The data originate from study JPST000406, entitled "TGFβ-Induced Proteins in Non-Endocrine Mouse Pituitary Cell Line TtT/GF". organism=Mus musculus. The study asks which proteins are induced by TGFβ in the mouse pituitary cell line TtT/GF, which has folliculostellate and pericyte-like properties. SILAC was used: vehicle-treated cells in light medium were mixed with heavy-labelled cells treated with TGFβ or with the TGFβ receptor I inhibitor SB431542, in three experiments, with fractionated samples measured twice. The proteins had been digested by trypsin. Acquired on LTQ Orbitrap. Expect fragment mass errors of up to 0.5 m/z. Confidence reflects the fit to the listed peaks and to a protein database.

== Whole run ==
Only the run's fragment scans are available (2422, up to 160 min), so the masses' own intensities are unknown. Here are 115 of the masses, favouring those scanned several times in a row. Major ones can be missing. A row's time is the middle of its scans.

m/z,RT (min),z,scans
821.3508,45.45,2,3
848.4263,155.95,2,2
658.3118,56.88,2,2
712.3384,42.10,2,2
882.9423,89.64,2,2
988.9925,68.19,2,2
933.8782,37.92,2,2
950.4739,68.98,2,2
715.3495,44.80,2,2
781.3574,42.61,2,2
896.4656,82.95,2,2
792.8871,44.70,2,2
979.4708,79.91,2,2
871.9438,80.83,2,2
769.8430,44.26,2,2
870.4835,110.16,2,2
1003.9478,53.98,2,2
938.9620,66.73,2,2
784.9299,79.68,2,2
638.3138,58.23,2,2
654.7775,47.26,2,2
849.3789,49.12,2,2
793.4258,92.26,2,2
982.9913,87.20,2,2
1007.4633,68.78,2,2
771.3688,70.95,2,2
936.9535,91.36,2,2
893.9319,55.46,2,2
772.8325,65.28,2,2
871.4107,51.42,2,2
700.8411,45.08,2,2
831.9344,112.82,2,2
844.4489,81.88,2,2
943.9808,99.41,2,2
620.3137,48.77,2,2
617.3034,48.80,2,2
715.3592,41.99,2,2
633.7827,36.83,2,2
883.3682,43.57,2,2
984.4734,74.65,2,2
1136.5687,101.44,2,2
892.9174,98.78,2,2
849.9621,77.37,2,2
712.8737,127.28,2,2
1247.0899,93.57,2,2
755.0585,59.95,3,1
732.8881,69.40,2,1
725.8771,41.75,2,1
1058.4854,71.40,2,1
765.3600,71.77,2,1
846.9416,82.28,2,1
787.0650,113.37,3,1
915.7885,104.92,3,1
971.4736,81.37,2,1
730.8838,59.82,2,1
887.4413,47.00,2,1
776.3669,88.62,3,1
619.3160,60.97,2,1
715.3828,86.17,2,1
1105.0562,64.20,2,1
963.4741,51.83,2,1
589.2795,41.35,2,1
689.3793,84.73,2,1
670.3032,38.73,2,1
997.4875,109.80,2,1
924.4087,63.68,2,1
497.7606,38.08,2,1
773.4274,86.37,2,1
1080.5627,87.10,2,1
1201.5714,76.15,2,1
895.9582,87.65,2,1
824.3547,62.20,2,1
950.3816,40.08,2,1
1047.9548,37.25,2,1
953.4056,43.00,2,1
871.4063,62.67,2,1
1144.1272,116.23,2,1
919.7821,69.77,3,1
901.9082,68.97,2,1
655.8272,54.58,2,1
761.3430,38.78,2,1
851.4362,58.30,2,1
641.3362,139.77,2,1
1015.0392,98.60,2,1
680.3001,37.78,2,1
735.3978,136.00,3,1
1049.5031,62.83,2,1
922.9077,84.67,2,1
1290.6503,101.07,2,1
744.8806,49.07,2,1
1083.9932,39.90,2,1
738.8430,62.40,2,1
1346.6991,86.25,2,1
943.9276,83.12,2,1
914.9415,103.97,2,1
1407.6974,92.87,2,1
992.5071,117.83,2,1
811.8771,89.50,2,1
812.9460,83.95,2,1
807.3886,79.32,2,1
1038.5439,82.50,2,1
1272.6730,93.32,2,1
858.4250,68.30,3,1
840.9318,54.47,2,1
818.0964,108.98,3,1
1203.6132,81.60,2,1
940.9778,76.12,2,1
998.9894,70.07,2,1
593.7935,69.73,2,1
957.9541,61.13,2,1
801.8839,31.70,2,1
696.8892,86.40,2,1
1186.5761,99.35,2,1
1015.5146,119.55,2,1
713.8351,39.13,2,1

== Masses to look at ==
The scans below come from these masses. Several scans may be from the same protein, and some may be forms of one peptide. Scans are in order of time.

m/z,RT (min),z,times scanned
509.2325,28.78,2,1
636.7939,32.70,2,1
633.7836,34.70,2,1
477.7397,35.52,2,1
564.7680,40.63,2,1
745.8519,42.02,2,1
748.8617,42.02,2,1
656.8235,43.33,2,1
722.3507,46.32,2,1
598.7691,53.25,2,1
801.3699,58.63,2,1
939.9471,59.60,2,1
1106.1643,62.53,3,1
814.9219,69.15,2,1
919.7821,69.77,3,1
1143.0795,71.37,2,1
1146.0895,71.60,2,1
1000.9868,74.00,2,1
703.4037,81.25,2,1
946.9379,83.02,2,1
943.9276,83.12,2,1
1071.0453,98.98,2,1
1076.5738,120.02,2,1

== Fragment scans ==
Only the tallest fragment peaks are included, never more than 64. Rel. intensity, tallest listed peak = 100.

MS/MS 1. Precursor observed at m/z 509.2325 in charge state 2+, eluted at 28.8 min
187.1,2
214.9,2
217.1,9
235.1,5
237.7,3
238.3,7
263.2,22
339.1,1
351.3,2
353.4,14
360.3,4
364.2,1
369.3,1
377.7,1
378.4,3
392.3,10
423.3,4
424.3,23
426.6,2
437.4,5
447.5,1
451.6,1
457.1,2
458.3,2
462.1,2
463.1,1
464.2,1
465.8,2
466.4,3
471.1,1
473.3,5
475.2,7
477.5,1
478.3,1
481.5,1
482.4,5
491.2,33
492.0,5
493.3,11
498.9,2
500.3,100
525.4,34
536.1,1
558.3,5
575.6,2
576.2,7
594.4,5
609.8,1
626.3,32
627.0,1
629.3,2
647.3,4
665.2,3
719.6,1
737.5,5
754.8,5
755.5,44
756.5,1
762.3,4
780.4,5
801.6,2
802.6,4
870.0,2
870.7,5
Putative IDs:
1. FDETTADGR[Label:13C(6)]	99%
Ion assignments: y2 (238.3); y3 (353.4); y4 (424.3); y5 (525.4); y6 (626.3); y7 (755.5); y7^2 (378.4); b2 (263.2); b3 (392.3); b4 (493.3); b5 (594.4); b7 (780.4); y7-18 (737.5); b5-18 (576.2); b6-18 (647.3); precursor-18^2 (500.3); y7 isotope (756.5)

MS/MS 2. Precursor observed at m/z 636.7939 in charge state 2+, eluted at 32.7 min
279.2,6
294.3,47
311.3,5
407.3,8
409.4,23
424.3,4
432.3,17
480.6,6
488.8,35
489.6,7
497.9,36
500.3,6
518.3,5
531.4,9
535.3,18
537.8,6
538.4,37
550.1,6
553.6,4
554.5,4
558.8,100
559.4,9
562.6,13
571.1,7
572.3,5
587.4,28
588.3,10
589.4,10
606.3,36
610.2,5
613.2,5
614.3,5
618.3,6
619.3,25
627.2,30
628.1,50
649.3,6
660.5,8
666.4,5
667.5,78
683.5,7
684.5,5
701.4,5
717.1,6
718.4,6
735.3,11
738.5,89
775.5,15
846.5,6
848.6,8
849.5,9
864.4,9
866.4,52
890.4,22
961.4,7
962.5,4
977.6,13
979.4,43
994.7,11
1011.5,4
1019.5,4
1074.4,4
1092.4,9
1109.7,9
Putative IDs:
1. YDQQAEEDLR[Label:13C(6)]	99%
Ion assignments: y2 (294.3); y3 (409.4); y4 (538.4); y5 (667.5); y6 (738.5); y7 (866.4); y8 (994.7); y8^2 (497.9); y9 (1109.7); b2 (279.2); b3 (407.3); b4 (535.3); b5 (606.3); b6 (735.3); b7 (864.4); b8 (979.4); b9 (1092.4); y5-18 (649.3); y7-18 (848.6); y7-17 (849.5); y8-17 (977.6); b4-17 (518.3); b6-17 (718.4); b7-18 (846.5); b8-18 (961.4); b9-18 (1074.4); precursor-18^2 (628.1)

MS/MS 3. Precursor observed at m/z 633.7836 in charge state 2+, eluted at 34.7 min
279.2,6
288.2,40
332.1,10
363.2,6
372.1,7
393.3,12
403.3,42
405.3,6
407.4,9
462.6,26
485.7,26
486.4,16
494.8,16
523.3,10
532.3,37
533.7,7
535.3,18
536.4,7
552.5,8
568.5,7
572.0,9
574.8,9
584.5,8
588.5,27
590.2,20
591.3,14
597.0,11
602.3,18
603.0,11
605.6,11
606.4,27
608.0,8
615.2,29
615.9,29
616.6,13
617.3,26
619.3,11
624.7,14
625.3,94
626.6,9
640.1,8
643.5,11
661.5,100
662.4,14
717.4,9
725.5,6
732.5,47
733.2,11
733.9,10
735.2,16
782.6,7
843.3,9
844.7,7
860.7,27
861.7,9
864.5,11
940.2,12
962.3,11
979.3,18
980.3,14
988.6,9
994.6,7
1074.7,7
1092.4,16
Compared with scan 2, this peptide measures about 6.02 Da lighter. Recurring here: scan 2's b2, b3, b4, b5, b6, b7, b8 and b9. Shifted by that mass: that scan's y2 to 288.2, y3 to 403.3, y4 to 532.3, y5 to 661.5, y6 to 732.5.
Putative IDs:
1. YDQQAEEDLR	99%
Ion assignments: y2 (288.2); y3 (403.3); y4 (532.3); y5 (661.5); y6 (732.5); y7 (860.7); y8 (988.6); y9^2 (552.5); b2 (279.2); b3 (407.4); b4 (535.3); b5 (606.4); b6 (735.2); b7 (864.5); b8 (979.3); b9 (1092.4); b6-18 (717.4); b9-18 (1074.7); precursor-18^2 (625.3); b4 isotope (536.4); y5 isotope (662.4); y7 isotope (861.7); b8 isotope (980.3)

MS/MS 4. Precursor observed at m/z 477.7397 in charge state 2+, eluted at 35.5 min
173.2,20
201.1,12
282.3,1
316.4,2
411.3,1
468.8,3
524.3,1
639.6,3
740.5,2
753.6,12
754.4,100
Putative IDs:
1. SIDDLEEK[Label:13C(6)]	99%
Ion assignments: y2 (282.3); y3 (411.3); y4 (524.3); y5 (639.6); y6 (754.4); b2 (201.1); a2 (173.2); precursor-18^2 (468.8)

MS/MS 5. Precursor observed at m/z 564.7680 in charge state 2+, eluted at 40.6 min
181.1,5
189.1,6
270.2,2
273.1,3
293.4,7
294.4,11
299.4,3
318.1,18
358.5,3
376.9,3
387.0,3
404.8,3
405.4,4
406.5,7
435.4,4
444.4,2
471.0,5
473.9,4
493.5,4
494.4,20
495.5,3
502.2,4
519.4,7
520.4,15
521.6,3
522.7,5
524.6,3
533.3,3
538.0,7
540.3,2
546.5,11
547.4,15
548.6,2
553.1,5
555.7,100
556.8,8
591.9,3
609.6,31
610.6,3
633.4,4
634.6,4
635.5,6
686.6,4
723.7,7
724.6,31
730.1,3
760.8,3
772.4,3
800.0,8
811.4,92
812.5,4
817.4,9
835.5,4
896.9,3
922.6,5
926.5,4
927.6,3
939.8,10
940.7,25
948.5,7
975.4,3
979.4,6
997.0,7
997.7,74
Putative IDs:
1. MGESDDSILR[Label:13C(6)]	99%
Ion assignments: y1 (181.1); y2 (294.4); y4 (494.4); y5 (609.6); y6 (724.6); y7 (811.4); y8 (940.7); y9 (997.7); b2 (189.1); b3 (318.1); b4 (405.4); b5 (520.4); b6 (635.5); b8 (835.5); b9 (948.5); y8-18 (922.6); b5-18 (502.2); b8-18 (817.4); precursor-18^2 (555.7); y4 isotope (495.5); y5 isotope (610.6); y7 isotope (812.5)

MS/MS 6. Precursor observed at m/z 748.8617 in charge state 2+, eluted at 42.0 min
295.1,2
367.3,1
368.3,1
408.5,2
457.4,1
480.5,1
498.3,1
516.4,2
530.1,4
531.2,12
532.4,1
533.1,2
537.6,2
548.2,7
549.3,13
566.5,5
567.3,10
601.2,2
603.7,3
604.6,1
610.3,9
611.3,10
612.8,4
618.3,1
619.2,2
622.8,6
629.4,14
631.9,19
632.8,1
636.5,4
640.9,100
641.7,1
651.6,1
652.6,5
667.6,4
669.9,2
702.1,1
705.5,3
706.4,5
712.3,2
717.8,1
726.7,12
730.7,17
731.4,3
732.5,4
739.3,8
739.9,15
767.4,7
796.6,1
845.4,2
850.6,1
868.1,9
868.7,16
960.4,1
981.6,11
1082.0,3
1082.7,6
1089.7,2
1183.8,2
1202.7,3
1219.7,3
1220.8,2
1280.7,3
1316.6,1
Putative IDs:
1. TDPTTLTDDEINR[Label:13C(6)]	99%
Ion assignments: y5 (652.6); y6 (767.4); y7 (868.7); y8 (981.6); y9 (1082.7); y10 (1183.8); y11 (1280.7); y11^2 (640.9); b5 (516.4); b6 (629.4); b7 (730.7); b8 (845.4); b11 (1202.7); y11-18^2 (631.9); b6-18 (611.3); precursor-18^2 (739.9)

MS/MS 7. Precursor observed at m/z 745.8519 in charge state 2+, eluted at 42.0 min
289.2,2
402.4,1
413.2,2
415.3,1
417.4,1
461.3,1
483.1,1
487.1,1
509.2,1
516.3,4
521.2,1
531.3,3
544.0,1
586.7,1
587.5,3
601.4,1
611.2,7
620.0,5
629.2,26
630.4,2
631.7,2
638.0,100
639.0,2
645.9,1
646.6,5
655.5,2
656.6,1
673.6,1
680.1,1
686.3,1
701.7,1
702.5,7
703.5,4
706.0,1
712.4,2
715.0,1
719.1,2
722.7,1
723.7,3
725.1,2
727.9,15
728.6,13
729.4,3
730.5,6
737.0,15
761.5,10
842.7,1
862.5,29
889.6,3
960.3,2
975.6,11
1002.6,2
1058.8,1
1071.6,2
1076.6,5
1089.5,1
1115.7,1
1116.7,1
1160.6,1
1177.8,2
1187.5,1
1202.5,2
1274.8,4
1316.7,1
Relative to scan 6, this peptide measures about 6.02 Da lighter. The peaks in common include that scan's b5, b7 and b11. Shifted by that mass: that scan's y5 to 646.6, y6 to 761.5, y7 to 862.5, y8 to 975.6, y9 to 1076.6.
Putative IDs:
1. TDPTTLTDDEINR	99%
Ion assignments: y2 (289.2); y4 (531.3); y5 (646.6); y6 (761.5); y7 (862.5); y8 (975.6); y9 (1076.6); y10 (1177.8); y11 (1274.8); y11^2 (638.0); b5 (516.3); b7 (730.5); b11 (1202.5); a7 (702.5); precursor-18^2 (737.0)

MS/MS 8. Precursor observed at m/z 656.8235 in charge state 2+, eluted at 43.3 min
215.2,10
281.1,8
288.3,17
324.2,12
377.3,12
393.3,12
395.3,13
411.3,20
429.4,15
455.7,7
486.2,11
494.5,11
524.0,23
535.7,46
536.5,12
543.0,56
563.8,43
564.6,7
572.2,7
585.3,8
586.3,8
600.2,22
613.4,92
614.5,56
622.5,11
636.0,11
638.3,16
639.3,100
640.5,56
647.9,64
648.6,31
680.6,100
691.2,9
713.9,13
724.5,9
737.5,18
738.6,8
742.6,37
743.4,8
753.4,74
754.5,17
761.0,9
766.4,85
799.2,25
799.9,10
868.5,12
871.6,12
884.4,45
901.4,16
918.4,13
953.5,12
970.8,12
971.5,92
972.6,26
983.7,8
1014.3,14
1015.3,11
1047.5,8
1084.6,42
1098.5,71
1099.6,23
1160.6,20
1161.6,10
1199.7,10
Putative IDs:
1. ITDDMDQVELK[Label:13C(6)]	99%
Ion assignments: y3 (395.3); y4 (494.5); y5 (622.5); y6 (737.5); y7 (868.5); y8 (983.7); y9 (1098.5); y10 (1199.7); y10^2 (600.2); b2 (215.2); b6 (691.2); b8 (918.4); b9 (1047.5); b10 (1160.6); y3-18 (377.3); b8-17 (901.4); precursor-18^2 (647.9); y6 isotope (738.6); y9 isotope (1099.6); b10 isotope (1161.6)

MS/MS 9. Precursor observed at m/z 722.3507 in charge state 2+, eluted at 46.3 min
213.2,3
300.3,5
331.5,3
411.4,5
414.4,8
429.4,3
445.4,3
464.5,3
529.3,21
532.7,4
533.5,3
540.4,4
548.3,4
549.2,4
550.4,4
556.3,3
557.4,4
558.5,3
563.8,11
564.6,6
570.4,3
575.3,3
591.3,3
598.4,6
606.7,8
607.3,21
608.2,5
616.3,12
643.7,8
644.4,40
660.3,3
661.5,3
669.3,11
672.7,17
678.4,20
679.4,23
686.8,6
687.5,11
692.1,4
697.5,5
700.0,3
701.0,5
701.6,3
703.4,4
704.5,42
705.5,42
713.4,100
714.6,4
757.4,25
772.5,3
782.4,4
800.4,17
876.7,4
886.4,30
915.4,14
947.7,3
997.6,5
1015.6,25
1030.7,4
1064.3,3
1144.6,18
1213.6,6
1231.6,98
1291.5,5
Putative IDs:
1. VLSEEEIDDNFK[Label:13C(6)]	99%
Ion assignments: y3 (414.4); y4 (529.3); y5 (644.4); y6 (757.4); y7 (886.4); y8 (1015.6); y10 (1231.6); y10^2 (616.3); y11^2 (672.7); b2 (213.2); b4 (429.4); b6 (687.5); b7 (800.4); b8 (915.4); b11 (1291.5); y8-18 (997.6); y9-18^2 (563.8); y10-18 (1213.6); y10-18^2 (607.3); b4-18 (411.4); b5-18 (540.4); b6-18 (669.3); b7-18 (782.4); a7 (772.5); y9 or b10 (1144.6); precursor-18^2 (713.4)

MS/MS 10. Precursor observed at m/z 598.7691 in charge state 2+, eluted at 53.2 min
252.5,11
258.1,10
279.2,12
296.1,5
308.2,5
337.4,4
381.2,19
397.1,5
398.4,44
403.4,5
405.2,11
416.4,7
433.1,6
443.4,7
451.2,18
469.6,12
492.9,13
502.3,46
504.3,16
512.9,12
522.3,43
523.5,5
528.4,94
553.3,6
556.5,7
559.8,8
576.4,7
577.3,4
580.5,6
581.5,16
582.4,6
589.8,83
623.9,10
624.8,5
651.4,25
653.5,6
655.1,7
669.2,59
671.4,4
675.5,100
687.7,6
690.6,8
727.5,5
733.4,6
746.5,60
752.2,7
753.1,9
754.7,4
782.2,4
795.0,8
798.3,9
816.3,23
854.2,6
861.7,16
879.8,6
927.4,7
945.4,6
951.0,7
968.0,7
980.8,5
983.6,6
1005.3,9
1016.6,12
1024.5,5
Putative IDs:
1. GDYDAFFEAR[Label:13C(6)]	99%
Ion assignments: y2 (252.5); y3 (381.2); y4 (528.4); y5 (675.5); y6 (746.5); y7 (861.7); y8 (1024.5); y8^2 (512.9); b4 (451.2); b5 (522.3); b6 (669.2); b7 (816.3); b8 (945.4); b9 (1016.6); b4-18 (433.1); b5-18 (504.3); b6-18 (651.4); b7-18 (798.3); b8-18 (927.4); a3 (308.2); precursor-18^2 (589.8); b5 isotope (523.5)

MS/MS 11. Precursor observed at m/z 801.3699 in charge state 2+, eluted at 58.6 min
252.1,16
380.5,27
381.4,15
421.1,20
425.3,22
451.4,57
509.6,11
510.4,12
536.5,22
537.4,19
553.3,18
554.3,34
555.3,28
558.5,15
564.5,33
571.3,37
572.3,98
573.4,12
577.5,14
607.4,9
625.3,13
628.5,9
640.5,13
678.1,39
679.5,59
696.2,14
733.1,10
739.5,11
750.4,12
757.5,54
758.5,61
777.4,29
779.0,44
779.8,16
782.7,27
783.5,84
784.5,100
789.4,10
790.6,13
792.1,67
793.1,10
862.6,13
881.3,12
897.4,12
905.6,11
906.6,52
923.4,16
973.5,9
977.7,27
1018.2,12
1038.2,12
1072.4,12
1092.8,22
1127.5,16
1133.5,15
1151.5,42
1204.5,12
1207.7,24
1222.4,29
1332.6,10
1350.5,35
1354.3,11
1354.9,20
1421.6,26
Putative IDs:
1. SC[Carbamidomethyl]FDDAVQDIAQAR[Label:13C(6)]	99%
Ion assignments: y2 (252.1); y3 (380.5); y4 (451.4); y5 (564.5); y6 (679.5); y8 (906.6); y9 (977.7); y10 (1092.8); y11 (1207.7); y12 (1354.9); y12^2 (678.1); b4 (510.4); b5 (625.3); b6 (696.2); b8 (923.4); b10 (1151.5); b11 (1222.4); b12 (1350.5); b13 (1421.6); y7-17 (790.6); b5-18 (607.4); b7-18 (777.4); b8-18 (905.6); b10-18 (1133.5); b12-18 (1332.6); precursor-18^2 (792.1)

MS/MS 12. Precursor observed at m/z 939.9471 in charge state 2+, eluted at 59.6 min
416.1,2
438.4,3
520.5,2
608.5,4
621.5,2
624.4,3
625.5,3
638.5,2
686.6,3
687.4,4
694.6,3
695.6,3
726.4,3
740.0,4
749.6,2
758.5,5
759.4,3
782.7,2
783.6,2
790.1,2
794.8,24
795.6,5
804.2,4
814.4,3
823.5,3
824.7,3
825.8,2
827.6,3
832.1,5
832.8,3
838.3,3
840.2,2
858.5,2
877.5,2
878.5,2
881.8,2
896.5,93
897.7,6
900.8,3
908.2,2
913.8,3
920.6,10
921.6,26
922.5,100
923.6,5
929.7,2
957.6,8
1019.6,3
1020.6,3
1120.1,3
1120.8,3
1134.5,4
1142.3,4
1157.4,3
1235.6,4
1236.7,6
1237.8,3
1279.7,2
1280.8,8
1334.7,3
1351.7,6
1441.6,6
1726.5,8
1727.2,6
Putative IDs:
1. ADIEVAC[Carbamidomethyl]YGYEGIDAVK[Label:13C(6)]	99%
Ion assignments: y4 (438.4); y6 (608.5); y9 (957.6); y11 (1280.8); y12 (1351.7); b8 (922.5); b13 (1441.6); y12-17 (1334.7); b8 isotope (923.6)

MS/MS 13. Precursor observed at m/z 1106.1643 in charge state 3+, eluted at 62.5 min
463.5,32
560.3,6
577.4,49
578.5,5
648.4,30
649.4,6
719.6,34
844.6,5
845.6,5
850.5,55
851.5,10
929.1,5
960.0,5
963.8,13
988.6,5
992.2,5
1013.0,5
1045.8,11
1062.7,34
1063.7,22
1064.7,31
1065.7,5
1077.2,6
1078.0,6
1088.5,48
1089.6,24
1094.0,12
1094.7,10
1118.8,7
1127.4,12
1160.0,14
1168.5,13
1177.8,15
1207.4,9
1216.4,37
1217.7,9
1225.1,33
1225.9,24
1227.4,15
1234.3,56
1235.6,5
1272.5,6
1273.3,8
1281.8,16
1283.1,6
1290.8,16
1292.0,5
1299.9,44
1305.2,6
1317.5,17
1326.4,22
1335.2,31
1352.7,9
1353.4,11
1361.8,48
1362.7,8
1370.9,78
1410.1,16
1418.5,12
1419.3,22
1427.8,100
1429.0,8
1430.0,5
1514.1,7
Putative IDs:
1. DLDGTC[Carbamidomethyl]SLHTTASTLDDDGNYTIMAANPQGR[Label:13C(6)]	99%
Ion assignments: y4 (463.5); y5 (577.4); y6 (648.4); y7 (719.6); y8 (850.5); y9 (963.8); y10 (1064.7); y17^2 (929.1); y22^2 (1160.0); b12 (1272.5); b18^2 (960.0); b19^2 (988.6); b20^2 (1045.8); b21^2 (1127.4); b22^2 (1177.8); b23^2 (1234.3); b24^2 (1299.9); b25^2 (1335.2); b26^2 (1370.9); b27^2 (1427.8); y5-17 (560.3); b22-18^2 (1168.5); b23-18^2 (1225.1); b24-18^2 (1290.8); b25-18^2 (1326.4); b26-18^2 (1361.8); y5 isotope (578.5); y6 isotope (649.4); y8 isotope (851.5); y10 isotope (1065.7)

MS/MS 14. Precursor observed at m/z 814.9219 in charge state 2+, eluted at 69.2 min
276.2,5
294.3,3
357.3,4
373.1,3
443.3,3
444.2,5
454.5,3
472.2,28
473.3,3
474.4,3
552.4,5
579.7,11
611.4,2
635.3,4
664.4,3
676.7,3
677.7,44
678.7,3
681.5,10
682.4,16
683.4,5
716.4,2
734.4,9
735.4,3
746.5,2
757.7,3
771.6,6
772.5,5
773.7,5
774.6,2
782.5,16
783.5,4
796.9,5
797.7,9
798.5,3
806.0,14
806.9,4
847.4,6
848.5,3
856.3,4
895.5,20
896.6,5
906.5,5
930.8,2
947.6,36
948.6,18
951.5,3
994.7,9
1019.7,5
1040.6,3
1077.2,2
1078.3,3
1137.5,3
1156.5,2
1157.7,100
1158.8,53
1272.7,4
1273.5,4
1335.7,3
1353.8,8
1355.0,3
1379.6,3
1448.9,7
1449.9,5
Putative IDs:
1. DC[Carbamidomethyl]PVPLPGDGDLLVR[Label:13C(6)]	98%
Ion assignments: y9 (947.6); y11 (1157.7); y11^2 (579.7); y13 (1353.8); y13^2 (677.7); b2 (276.2); b3 (373.1); b4 (472.2); b6 (682.4); b9 (951.5); b14 (1448.9); b6-18 (664.4); a4 (444.2); precursor-18^2 (806.0); b4 isotope (473.3); b6 isotope (683.4); y9 isotope (948.6); y11 isotope (1158.8); y13 isotope (1355.0); b14 isotope (1449.9)

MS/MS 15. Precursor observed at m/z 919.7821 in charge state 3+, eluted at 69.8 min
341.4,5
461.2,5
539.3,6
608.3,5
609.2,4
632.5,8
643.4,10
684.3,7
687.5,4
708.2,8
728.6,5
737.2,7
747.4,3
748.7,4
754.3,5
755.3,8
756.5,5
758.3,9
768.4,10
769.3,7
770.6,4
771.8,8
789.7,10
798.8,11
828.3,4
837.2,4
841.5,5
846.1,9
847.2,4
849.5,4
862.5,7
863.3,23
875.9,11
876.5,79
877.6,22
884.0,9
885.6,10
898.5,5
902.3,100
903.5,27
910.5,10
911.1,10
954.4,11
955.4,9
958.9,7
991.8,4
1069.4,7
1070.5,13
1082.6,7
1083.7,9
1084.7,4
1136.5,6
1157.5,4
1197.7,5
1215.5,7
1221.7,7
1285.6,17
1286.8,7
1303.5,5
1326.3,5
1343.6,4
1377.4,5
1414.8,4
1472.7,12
Putative IDs:
1. LLGADSANVFNIQEPEETAANQEYK[Label:13C(6)]	90%
Ion assignments: y5 (687.5); y6 (758.3); y11 (1285.6); y11^2 (643.4); y12 (1414.8); y13^2 (771.8); y15^2 (885.6); y16^2 (958.9); b12 (1215.5); b12^2 (608.3); b13 (1343.6); b14 (1472.7); b23^2 (1221.7); y15-18^2 (876.5); b6-18 (539.3)

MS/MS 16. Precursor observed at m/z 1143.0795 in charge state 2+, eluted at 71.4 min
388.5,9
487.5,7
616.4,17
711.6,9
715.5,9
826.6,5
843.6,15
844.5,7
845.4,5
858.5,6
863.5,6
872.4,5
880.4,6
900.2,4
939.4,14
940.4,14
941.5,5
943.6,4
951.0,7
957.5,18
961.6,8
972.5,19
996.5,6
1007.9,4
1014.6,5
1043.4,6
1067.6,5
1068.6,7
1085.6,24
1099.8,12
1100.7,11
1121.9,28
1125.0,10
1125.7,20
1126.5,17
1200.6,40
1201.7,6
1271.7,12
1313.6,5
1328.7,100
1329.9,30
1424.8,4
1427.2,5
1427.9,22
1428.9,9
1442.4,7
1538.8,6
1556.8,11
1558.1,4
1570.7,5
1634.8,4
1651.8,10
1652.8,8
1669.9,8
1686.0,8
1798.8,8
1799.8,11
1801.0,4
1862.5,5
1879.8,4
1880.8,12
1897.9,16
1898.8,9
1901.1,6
Putative IDs:
1. EAALTNEEVGADLEQVEVLQK	99%
Ion assignments: y3 (388.5); y4 (487.5); y5 (616.4); y6 (715.5); y8 (972.5); y9 (1085.6); y10 (1200.6); y11 (1271.7); y12 (1328.7); y13 (1427.9); y14 (1556.8); y15 (1686.0); y16 (1799.8); y17 (1901.1); y17^2 (951.0); b8 (858.5); b9 (957.5); b10 (1014.6); b13 (1313.6); b15 (1570.7); b16 (1669.9); b17 (1798.8); b18 (1897.9); y7-17 (826.6); y14-18 (1538.8); b9-18 (939.4); b10-18 (996.5); b14-18 (1424.8); b16-18 (1651.8); b18-18 (1879.8); b18-17 (1880.8); y7 or y15^2 (843.6); y10 isotope (1201.7); y12 isotope (1329.9); y13 isotope (1428.9); y16 isotope (1801.0); b18 isotope (1898.8)

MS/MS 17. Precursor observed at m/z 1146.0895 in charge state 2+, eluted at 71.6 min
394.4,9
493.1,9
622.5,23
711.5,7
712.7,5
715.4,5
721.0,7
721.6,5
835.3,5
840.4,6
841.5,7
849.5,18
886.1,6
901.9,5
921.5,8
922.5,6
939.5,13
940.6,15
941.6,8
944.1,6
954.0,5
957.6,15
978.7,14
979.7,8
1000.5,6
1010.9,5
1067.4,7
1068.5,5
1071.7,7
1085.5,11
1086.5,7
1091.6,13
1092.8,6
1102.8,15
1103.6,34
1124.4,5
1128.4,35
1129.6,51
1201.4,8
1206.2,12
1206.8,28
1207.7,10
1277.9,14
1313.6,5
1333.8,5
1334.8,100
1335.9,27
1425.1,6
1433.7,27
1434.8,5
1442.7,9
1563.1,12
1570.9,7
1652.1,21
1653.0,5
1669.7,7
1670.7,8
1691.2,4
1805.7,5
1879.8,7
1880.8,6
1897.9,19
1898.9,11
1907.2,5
Against scan 16, the neutral mass is about 6.02 Da heavier. Recurring here: scan 16's b9, b13, b15, b16 and b18. Moved by the same mass: that scan's y3 to 394.4, y5 to 622.5, y6 to 721.6, y8 to 978.7, y9 to 1091.6.
Putative IDs:
1. EAALTNEEVGADLEQVEVLQK[Label:13C(6)]	99%
Ion assignments: y3 (394.4); y5 (622.5); y6 (721.6); y7 (849.5); y8 (978.7); y9 (1091.6); y10 (1206.8); y11 (1277.9); y12 (1334.8); y13 (1433.7); y14 (1563.1); y17 (1907.2); y17^2 (954.0); y18^2 (1010.9); b9 (957.6); b11 (1085.5); b13 (1313.6); b14 (1442.7); b15 (1570.9); b16 (1669.7); b18 (1897.9); b7-18 (711.5); b8-18 (840.4); b8-17 (841.5); b9-18 (939.5); b9-17 (940.6); b16-18 (1652.1); b18-18 (1879.8); b9-17 isotope (941.6); y8 isotope (979.7); b11 isotope (1086.5); y9 isotope (1092.8); y10 isotope (1207.7); y12 isotope (1335.9); y13 isotope (1434.8); b16 isotope (1670.7); b18 isotope (1898.9)

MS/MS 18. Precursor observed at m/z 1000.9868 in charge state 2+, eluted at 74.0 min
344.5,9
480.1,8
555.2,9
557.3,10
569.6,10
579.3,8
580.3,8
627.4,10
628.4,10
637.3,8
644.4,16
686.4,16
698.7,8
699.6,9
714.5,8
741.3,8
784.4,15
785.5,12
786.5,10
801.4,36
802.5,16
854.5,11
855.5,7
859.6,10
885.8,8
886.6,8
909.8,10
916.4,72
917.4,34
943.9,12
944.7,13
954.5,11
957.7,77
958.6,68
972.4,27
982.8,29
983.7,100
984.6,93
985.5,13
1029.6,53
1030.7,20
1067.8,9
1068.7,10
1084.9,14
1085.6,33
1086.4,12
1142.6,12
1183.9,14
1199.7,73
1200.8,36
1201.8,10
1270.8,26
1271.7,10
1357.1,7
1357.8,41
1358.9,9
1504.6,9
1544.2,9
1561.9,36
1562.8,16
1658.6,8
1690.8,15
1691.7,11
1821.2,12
Putative IDs:
1. NPVEGFSAGLIDDNDLYR[Label:13C(6)]	99%
Ion assignments: y2 (344.5); y5 (686.4); y6 (801.4); y7 (916.4); y8 (1029.6); y9 (1142.6); y10 (1199.7); y11 (1270.8); y12 (1357.8); y13 (1504.6); y14 (1561.9); y15 (1690.8); b6 (644.4); b9 (859.6); b10 (972.4); b11 (1085.6); y4-17 (555.2); b5-17 (480.1); b6-17 (627.4); b7-17 (714.5); b10-18 (954.5); b11-18 (1067.8); b11-17 (1068.7); b8-18 or y6-17 (784.4); y7 isotope (917.4); y8 isotope (1030.7); y11 isotope (1271.7); y12 isotope (1358.9); y14 isotope (1562.8); y15 isotope (1691.7)

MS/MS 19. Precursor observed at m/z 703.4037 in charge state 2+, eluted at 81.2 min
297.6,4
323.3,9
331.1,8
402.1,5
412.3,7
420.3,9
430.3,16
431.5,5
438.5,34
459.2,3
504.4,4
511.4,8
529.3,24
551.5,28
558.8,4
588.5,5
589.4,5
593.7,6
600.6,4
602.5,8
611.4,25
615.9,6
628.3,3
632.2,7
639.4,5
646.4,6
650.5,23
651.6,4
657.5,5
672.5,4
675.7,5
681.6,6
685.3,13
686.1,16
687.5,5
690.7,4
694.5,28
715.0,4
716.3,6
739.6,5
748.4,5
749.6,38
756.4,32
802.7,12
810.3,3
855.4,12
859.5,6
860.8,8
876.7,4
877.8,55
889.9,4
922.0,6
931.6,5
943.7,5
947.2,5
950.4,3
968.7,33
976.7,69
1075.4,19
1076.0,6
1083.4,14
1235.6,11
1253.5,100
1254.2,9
Putative IDs:
1. DSQVVQVVLDGLK[Label:13C(6)]	99%
Ion assignments: y3 (323.3); y4 (438.5); y5 (551.5); y6 (650.5); y7 (749.6); y8 (877.8); y9 (976.7); y11^2 (602.5); b3 (331.1); b4 (430.3); b5 (529.3); b6 (657.5); b7 (756.4); b8 (855.4); b9 (968.7); b10 (1083.4); b12 (1253.5); y4-18 (420.3); y8-18 (859.5); b4-18 (412.3); b5-18 (511.4); b6-18 (639.4); b12-18 (1235.6); precursor-18^2 (694.5); b4 isotope (431.5); y6 isotope (651.6)

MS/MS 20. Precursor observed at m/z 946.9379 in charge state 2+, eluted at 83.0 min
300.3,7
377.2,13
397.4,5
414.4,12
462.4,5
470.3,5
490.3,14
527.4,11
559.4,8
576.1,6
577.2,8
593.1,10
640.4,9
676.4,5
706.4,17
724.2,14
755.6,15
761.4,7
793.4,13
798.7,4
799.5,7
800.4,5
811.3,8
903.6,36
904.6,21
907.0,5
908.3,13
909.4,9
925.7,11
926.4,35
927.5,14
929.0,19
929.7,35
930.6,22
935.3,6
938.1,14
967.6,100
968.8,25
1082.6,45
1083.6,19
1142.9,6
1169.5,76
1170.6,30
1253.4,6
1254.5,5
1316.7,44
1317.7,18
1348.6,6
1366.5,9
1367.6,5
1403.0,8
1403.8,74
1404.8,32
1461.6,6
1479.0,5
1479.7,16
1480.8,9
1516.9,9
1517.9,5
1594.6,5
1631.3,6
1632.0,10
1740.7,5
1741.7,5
Putative IDs:
1. TC[Carbamidomethyl]DISFSDPDDLLNFK[Label:13C(6)]	99%
Ion assignments: y2 (300.3); y3 (414.4); y4 (527.4); y5 (640.4); y6 (755.6); y8 (967.6); y9 (1082.6); y10 (1169.5); y11 (1316.7); y12 (1403.8); y13 (1516.9); y14 (1632.0); b3 (377.2); b4 (490.3); b5 (577.2); b7 (811.3); b8 (926.4); b11 (1253.4); b12 (1366.5); b13 (1479.7); b15 (1740.7); y3-17 (397.4); b5-18 (559.4); b6-18 (706.4); b7-18 (793.4); b12-18 (1348.6); a4 (462.4); precursor-18^2 (938.1); b8 isotope (927.5); y8 isotope (968.8); y9 isotope (1083.6); y10 isotope (1170.6); b11 isotope (1254.5); y11 isotope (1317.7); b12 isotope (1367.6); y12 isotope (1404.8); b13 isotope (1480.8); y13 isotope (1517.9); b15 isotope (1741.7)

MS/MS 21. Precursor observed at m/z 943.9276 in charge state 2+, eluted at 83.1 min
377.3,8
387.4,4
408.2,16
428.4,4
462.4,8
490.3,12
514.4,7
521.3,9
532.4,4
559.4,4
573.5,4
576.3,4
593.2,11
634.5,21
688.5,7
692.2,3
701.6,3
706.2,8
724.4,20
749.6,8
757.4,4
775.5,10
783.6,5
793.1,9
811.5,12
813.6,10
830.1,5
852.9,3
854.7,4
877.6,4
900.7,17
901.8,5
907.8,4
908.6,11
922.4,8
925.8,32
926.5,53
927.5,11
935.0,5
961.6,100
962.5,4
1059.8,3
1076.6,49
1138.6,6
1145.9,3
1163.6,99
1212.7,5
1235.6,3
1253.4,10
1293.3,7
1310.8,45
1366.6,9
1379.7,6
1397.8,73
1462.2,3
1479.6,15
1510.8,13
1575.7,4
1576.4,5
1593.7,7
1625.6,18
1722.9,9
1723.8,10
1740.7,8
Relative to scan 20, this peptide measures about 6.02 Da lighter. Recurring here: scan 20's b3, b4, b7, b8, b11, b12, b13 and b15. Moved by the same mass: scan 20's y3 to 408.2, y4 to 521.3, y5 to 634.5, y6 to 749.6, y8 to 961.6.
Putative IDs:
1. TC[Carbamidomethyl]DISFSDPDDLLNFK	99%
Ion assignments: y3 (408.2); y4 (521.3); y5 (634.5); y6 (749.6); y8 (961.6); y9 (1076.6); y10 (1163.6); y11 (1310.8); y12 (1397.8); y13 (1510.8); y14 (1625.6); y14^2 (813.6); b3 (377.3); b4 (490.3); b6 (724.4); b7 (811.5); b8 (926.5); b10 (1138.6); b11 (1253.4); b12 (1366.6); b13 (1479.6); b14 (1593.7); b15 (1740.7); y12-18 (1379.7); b5-18 (559.4); b6-18 (706.2); b7-18 (793.1); b8-18 (908.6); b11-18 (1235.6); b14-18 (1575.7); b15-18 (1722.9); a4 (462.4); a7 (783.6); precursor-18^2 (935.0); b8 isotope (927.5); y8 isotope (962.5)

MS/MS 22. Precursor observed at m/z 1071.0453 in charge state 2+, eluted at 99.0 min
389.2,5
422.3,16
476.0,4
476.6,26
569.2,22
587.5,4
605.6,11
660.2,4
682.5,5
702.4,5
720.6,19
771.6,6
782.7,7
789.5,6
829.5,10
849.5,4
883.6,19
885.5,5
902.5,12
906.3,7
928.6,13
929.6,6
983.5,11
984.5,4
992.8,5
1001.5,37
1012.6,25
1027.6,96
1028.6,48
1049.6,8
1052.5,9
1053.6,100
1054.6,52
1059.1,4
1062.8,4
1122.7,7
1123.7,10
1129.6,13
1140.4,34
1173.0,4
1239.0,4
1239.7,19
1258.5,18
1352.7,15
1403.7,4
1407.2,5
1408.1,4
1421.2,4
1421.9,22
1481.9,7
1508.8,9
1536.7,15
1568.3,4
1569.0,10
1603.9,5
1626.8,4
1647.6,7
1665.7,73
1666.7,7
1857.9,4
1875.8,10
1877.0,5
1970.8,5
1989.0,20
Putative IDs:
1. NVDMLSELVQEYDEPILK[Label:13C(6)]	99%
Ion assignments: y4 (476.6); y5 (605.6); y6 (720.6); y7 (883.6); y8 (1012.6); y9 (1140.4); y10 (1239.7); y11 (1352.7); y12 (1481.9); y13 (1569.0); b6 (660.2); b7 (789.5); b8 (902.5); b9 (1001.5); b10 (1129.6); b11 (1258.5); b12 (1421.9); b13 (1536.7); b14 (1665.7); b16 (1875.8); b17 (1989.0); y5-18 (587.5); y6-18 (702.4); y9-18 (1122.7); y9-17 (1123.7); b8-17 (885.5); b9-18 (983.5); b12-18 (1403.7); b14-18 (1647.6); b16-18 (1857.9); b17-18 (1970.8); a13 (1508.8); b14 isotope (1666.7); b16 isotope (1877.0)

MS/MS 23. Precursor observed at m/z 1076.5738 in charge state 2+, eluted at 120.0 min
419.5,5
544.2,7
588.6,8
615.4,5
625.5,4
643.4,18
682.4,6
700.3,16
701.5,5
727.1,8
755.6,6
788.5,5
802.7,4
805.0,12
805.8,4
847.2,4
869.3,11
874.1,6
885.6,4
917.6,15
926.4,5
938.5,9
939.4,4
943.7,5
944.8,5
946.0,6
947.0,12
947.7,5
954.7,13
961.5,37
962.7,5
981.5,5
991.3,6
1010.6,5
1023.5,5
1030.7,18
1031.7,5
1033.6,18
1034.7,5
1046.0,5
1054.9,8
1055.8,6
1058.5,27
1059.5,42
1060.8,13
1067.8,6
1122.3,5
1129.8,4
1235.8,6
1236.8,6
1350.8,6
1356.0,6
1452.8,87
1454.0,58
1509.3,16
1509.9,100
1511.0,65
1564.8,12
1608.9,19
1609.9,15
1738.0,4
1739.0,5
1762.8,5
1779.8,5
Putative IDs:
1. DEGLEVGPPEVLDTLSQLLK	99%
Ion assignments: y5 (588.6); y6 (701.5); y7 (802.7); y8 (917.6); y9 (1030.7); y10 (1129.8); y13 (1452.8); y13^2 (727.1); y14 (1509.9); y14^2 (755.6); y15 (1608.9); y15^2 (805.0); y16 (1738.0); y18^2 (954.7); b5 (544.2); b6 (643.4); b7 (700.3); b10 (1023.5); b12 (1235.8); b13 (1350.8); b15 (1564.8); b17 (1779.8); b6-18 (625.5); b7-18 (682.4); a6 (615.4); precursor-18^2 (1067.8); y9 isotope (1031.7); b12 isotope (1236.8); y13 isotope (1454.0); y14 isotope (1511.0); y15 isotope (1609.9); y16 isotope (1739.0)

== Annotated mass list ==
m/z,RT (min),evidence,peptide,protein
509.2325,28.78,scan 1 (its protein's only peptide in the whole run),FDETTADGR[Label:13C(6)],Fabp5 (rests on one peptide)
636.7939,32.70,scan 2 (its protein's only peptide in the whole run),YDQQAEEDLR[Label:13C(6)],Cnn3 (rests on one peptide)
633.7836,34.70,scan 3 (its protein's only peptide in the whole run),YDQQAEEDLR,Cnn3 (rests on one peptide)
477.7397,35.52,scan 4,SIDDLEEK[Label:13C(6)],Tpm1 (or a close relative)
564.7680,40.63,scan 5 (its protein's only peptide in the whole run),MGESDDSILR[Label:13C(6)],Rps21 (rests on one peptide)
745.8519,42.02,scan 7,TDPTTLTDDEINR,Mthfd1
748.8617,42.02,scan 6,TDPTTLTDDEINR[Label:13C(6)],Mthfd1
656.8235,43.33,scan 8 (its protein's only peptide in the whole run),ITDDMDQVELK[Label:13C(6)],Dnaja4 (rests on one peptide)
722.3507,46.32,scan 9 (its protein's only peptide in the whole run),VLSEEEIDDNFK[Label:13C(6)],Capn1 (rests on one peptide)
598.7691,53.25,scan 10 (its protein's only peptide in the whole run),GDYDAFFEAR[Label:13C(6)],Sh3bgrl (rests on one peptide)
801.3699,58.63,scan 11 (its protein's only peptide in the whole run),SC[Carbamidomethyl]FDDAVQDIAQAR[Label:13C(6)],Klhdc4 (rests on one peptide)
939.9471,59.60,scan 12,ADIEVAC[Carbamidomethyl]YGYEGIDAVK[Label:13C(6)],Eif2s1
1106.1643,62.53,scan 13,DLDGTC[Carbamidomethyl]SLHTTASTLDDDGNYTIMAANPQGR[Label:13C(6)],Palld (or a close relative)
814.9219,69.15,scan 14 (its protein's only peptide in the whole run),DC[Carbamidomethyl]PVPLPGDGDLLVR[Label:13C(6)],Ptgr3 (rests on one peptide)
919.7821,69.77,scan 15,LLGADSANVFNIQEPEETAANQEYK[Label:13C(6)],Palld (or a close relative)
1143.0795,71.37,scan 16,EAALTNEEVGADLEQVEVLQK,Sptan1
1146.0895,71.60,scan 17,EAALTNEEVGADLEQVEVLQK[Label:13C(6)],Sptan1
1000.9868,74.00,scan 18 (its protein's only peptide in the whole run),NPVEGFSAGLIDDNDLYR[Label:13C(6)],Ube2g1 (rests on one peptide)
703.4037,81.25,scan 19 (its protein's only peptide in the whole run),DSQVVQVVLDGLK[Label:13C(6)],Kpna3 (rests on one peptide)
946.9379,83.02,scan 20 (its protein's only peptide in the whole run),TC[Carbamidomethyl]DISFSDPDDLLNFK[Label:13C(6)],Ube2m (rests on one peptide)
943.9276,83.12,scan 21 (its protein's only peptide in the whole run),TC[Carbamidomethyl]DISFSDPDDLLNFK,Ube2m (rests on one peptide)
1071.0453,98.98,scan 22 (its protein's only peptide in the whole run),NVDMLSELVQEYDEPILK[Label:13C(6)],Nap1l4 (rests on one peptide)
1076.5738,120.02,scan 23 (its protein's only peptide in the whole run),DEGLEVGPPEVLDTLSQLLK,Myo9b (rests on one peptide)

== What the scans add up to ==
- Scans 13 and 15: 2 peptides of Isoform 3 of Palladin (Palld, Q9ET54-3). These scans cover residues 216-240 and 333-363 of its 663 residues. Each could also come from a close relative.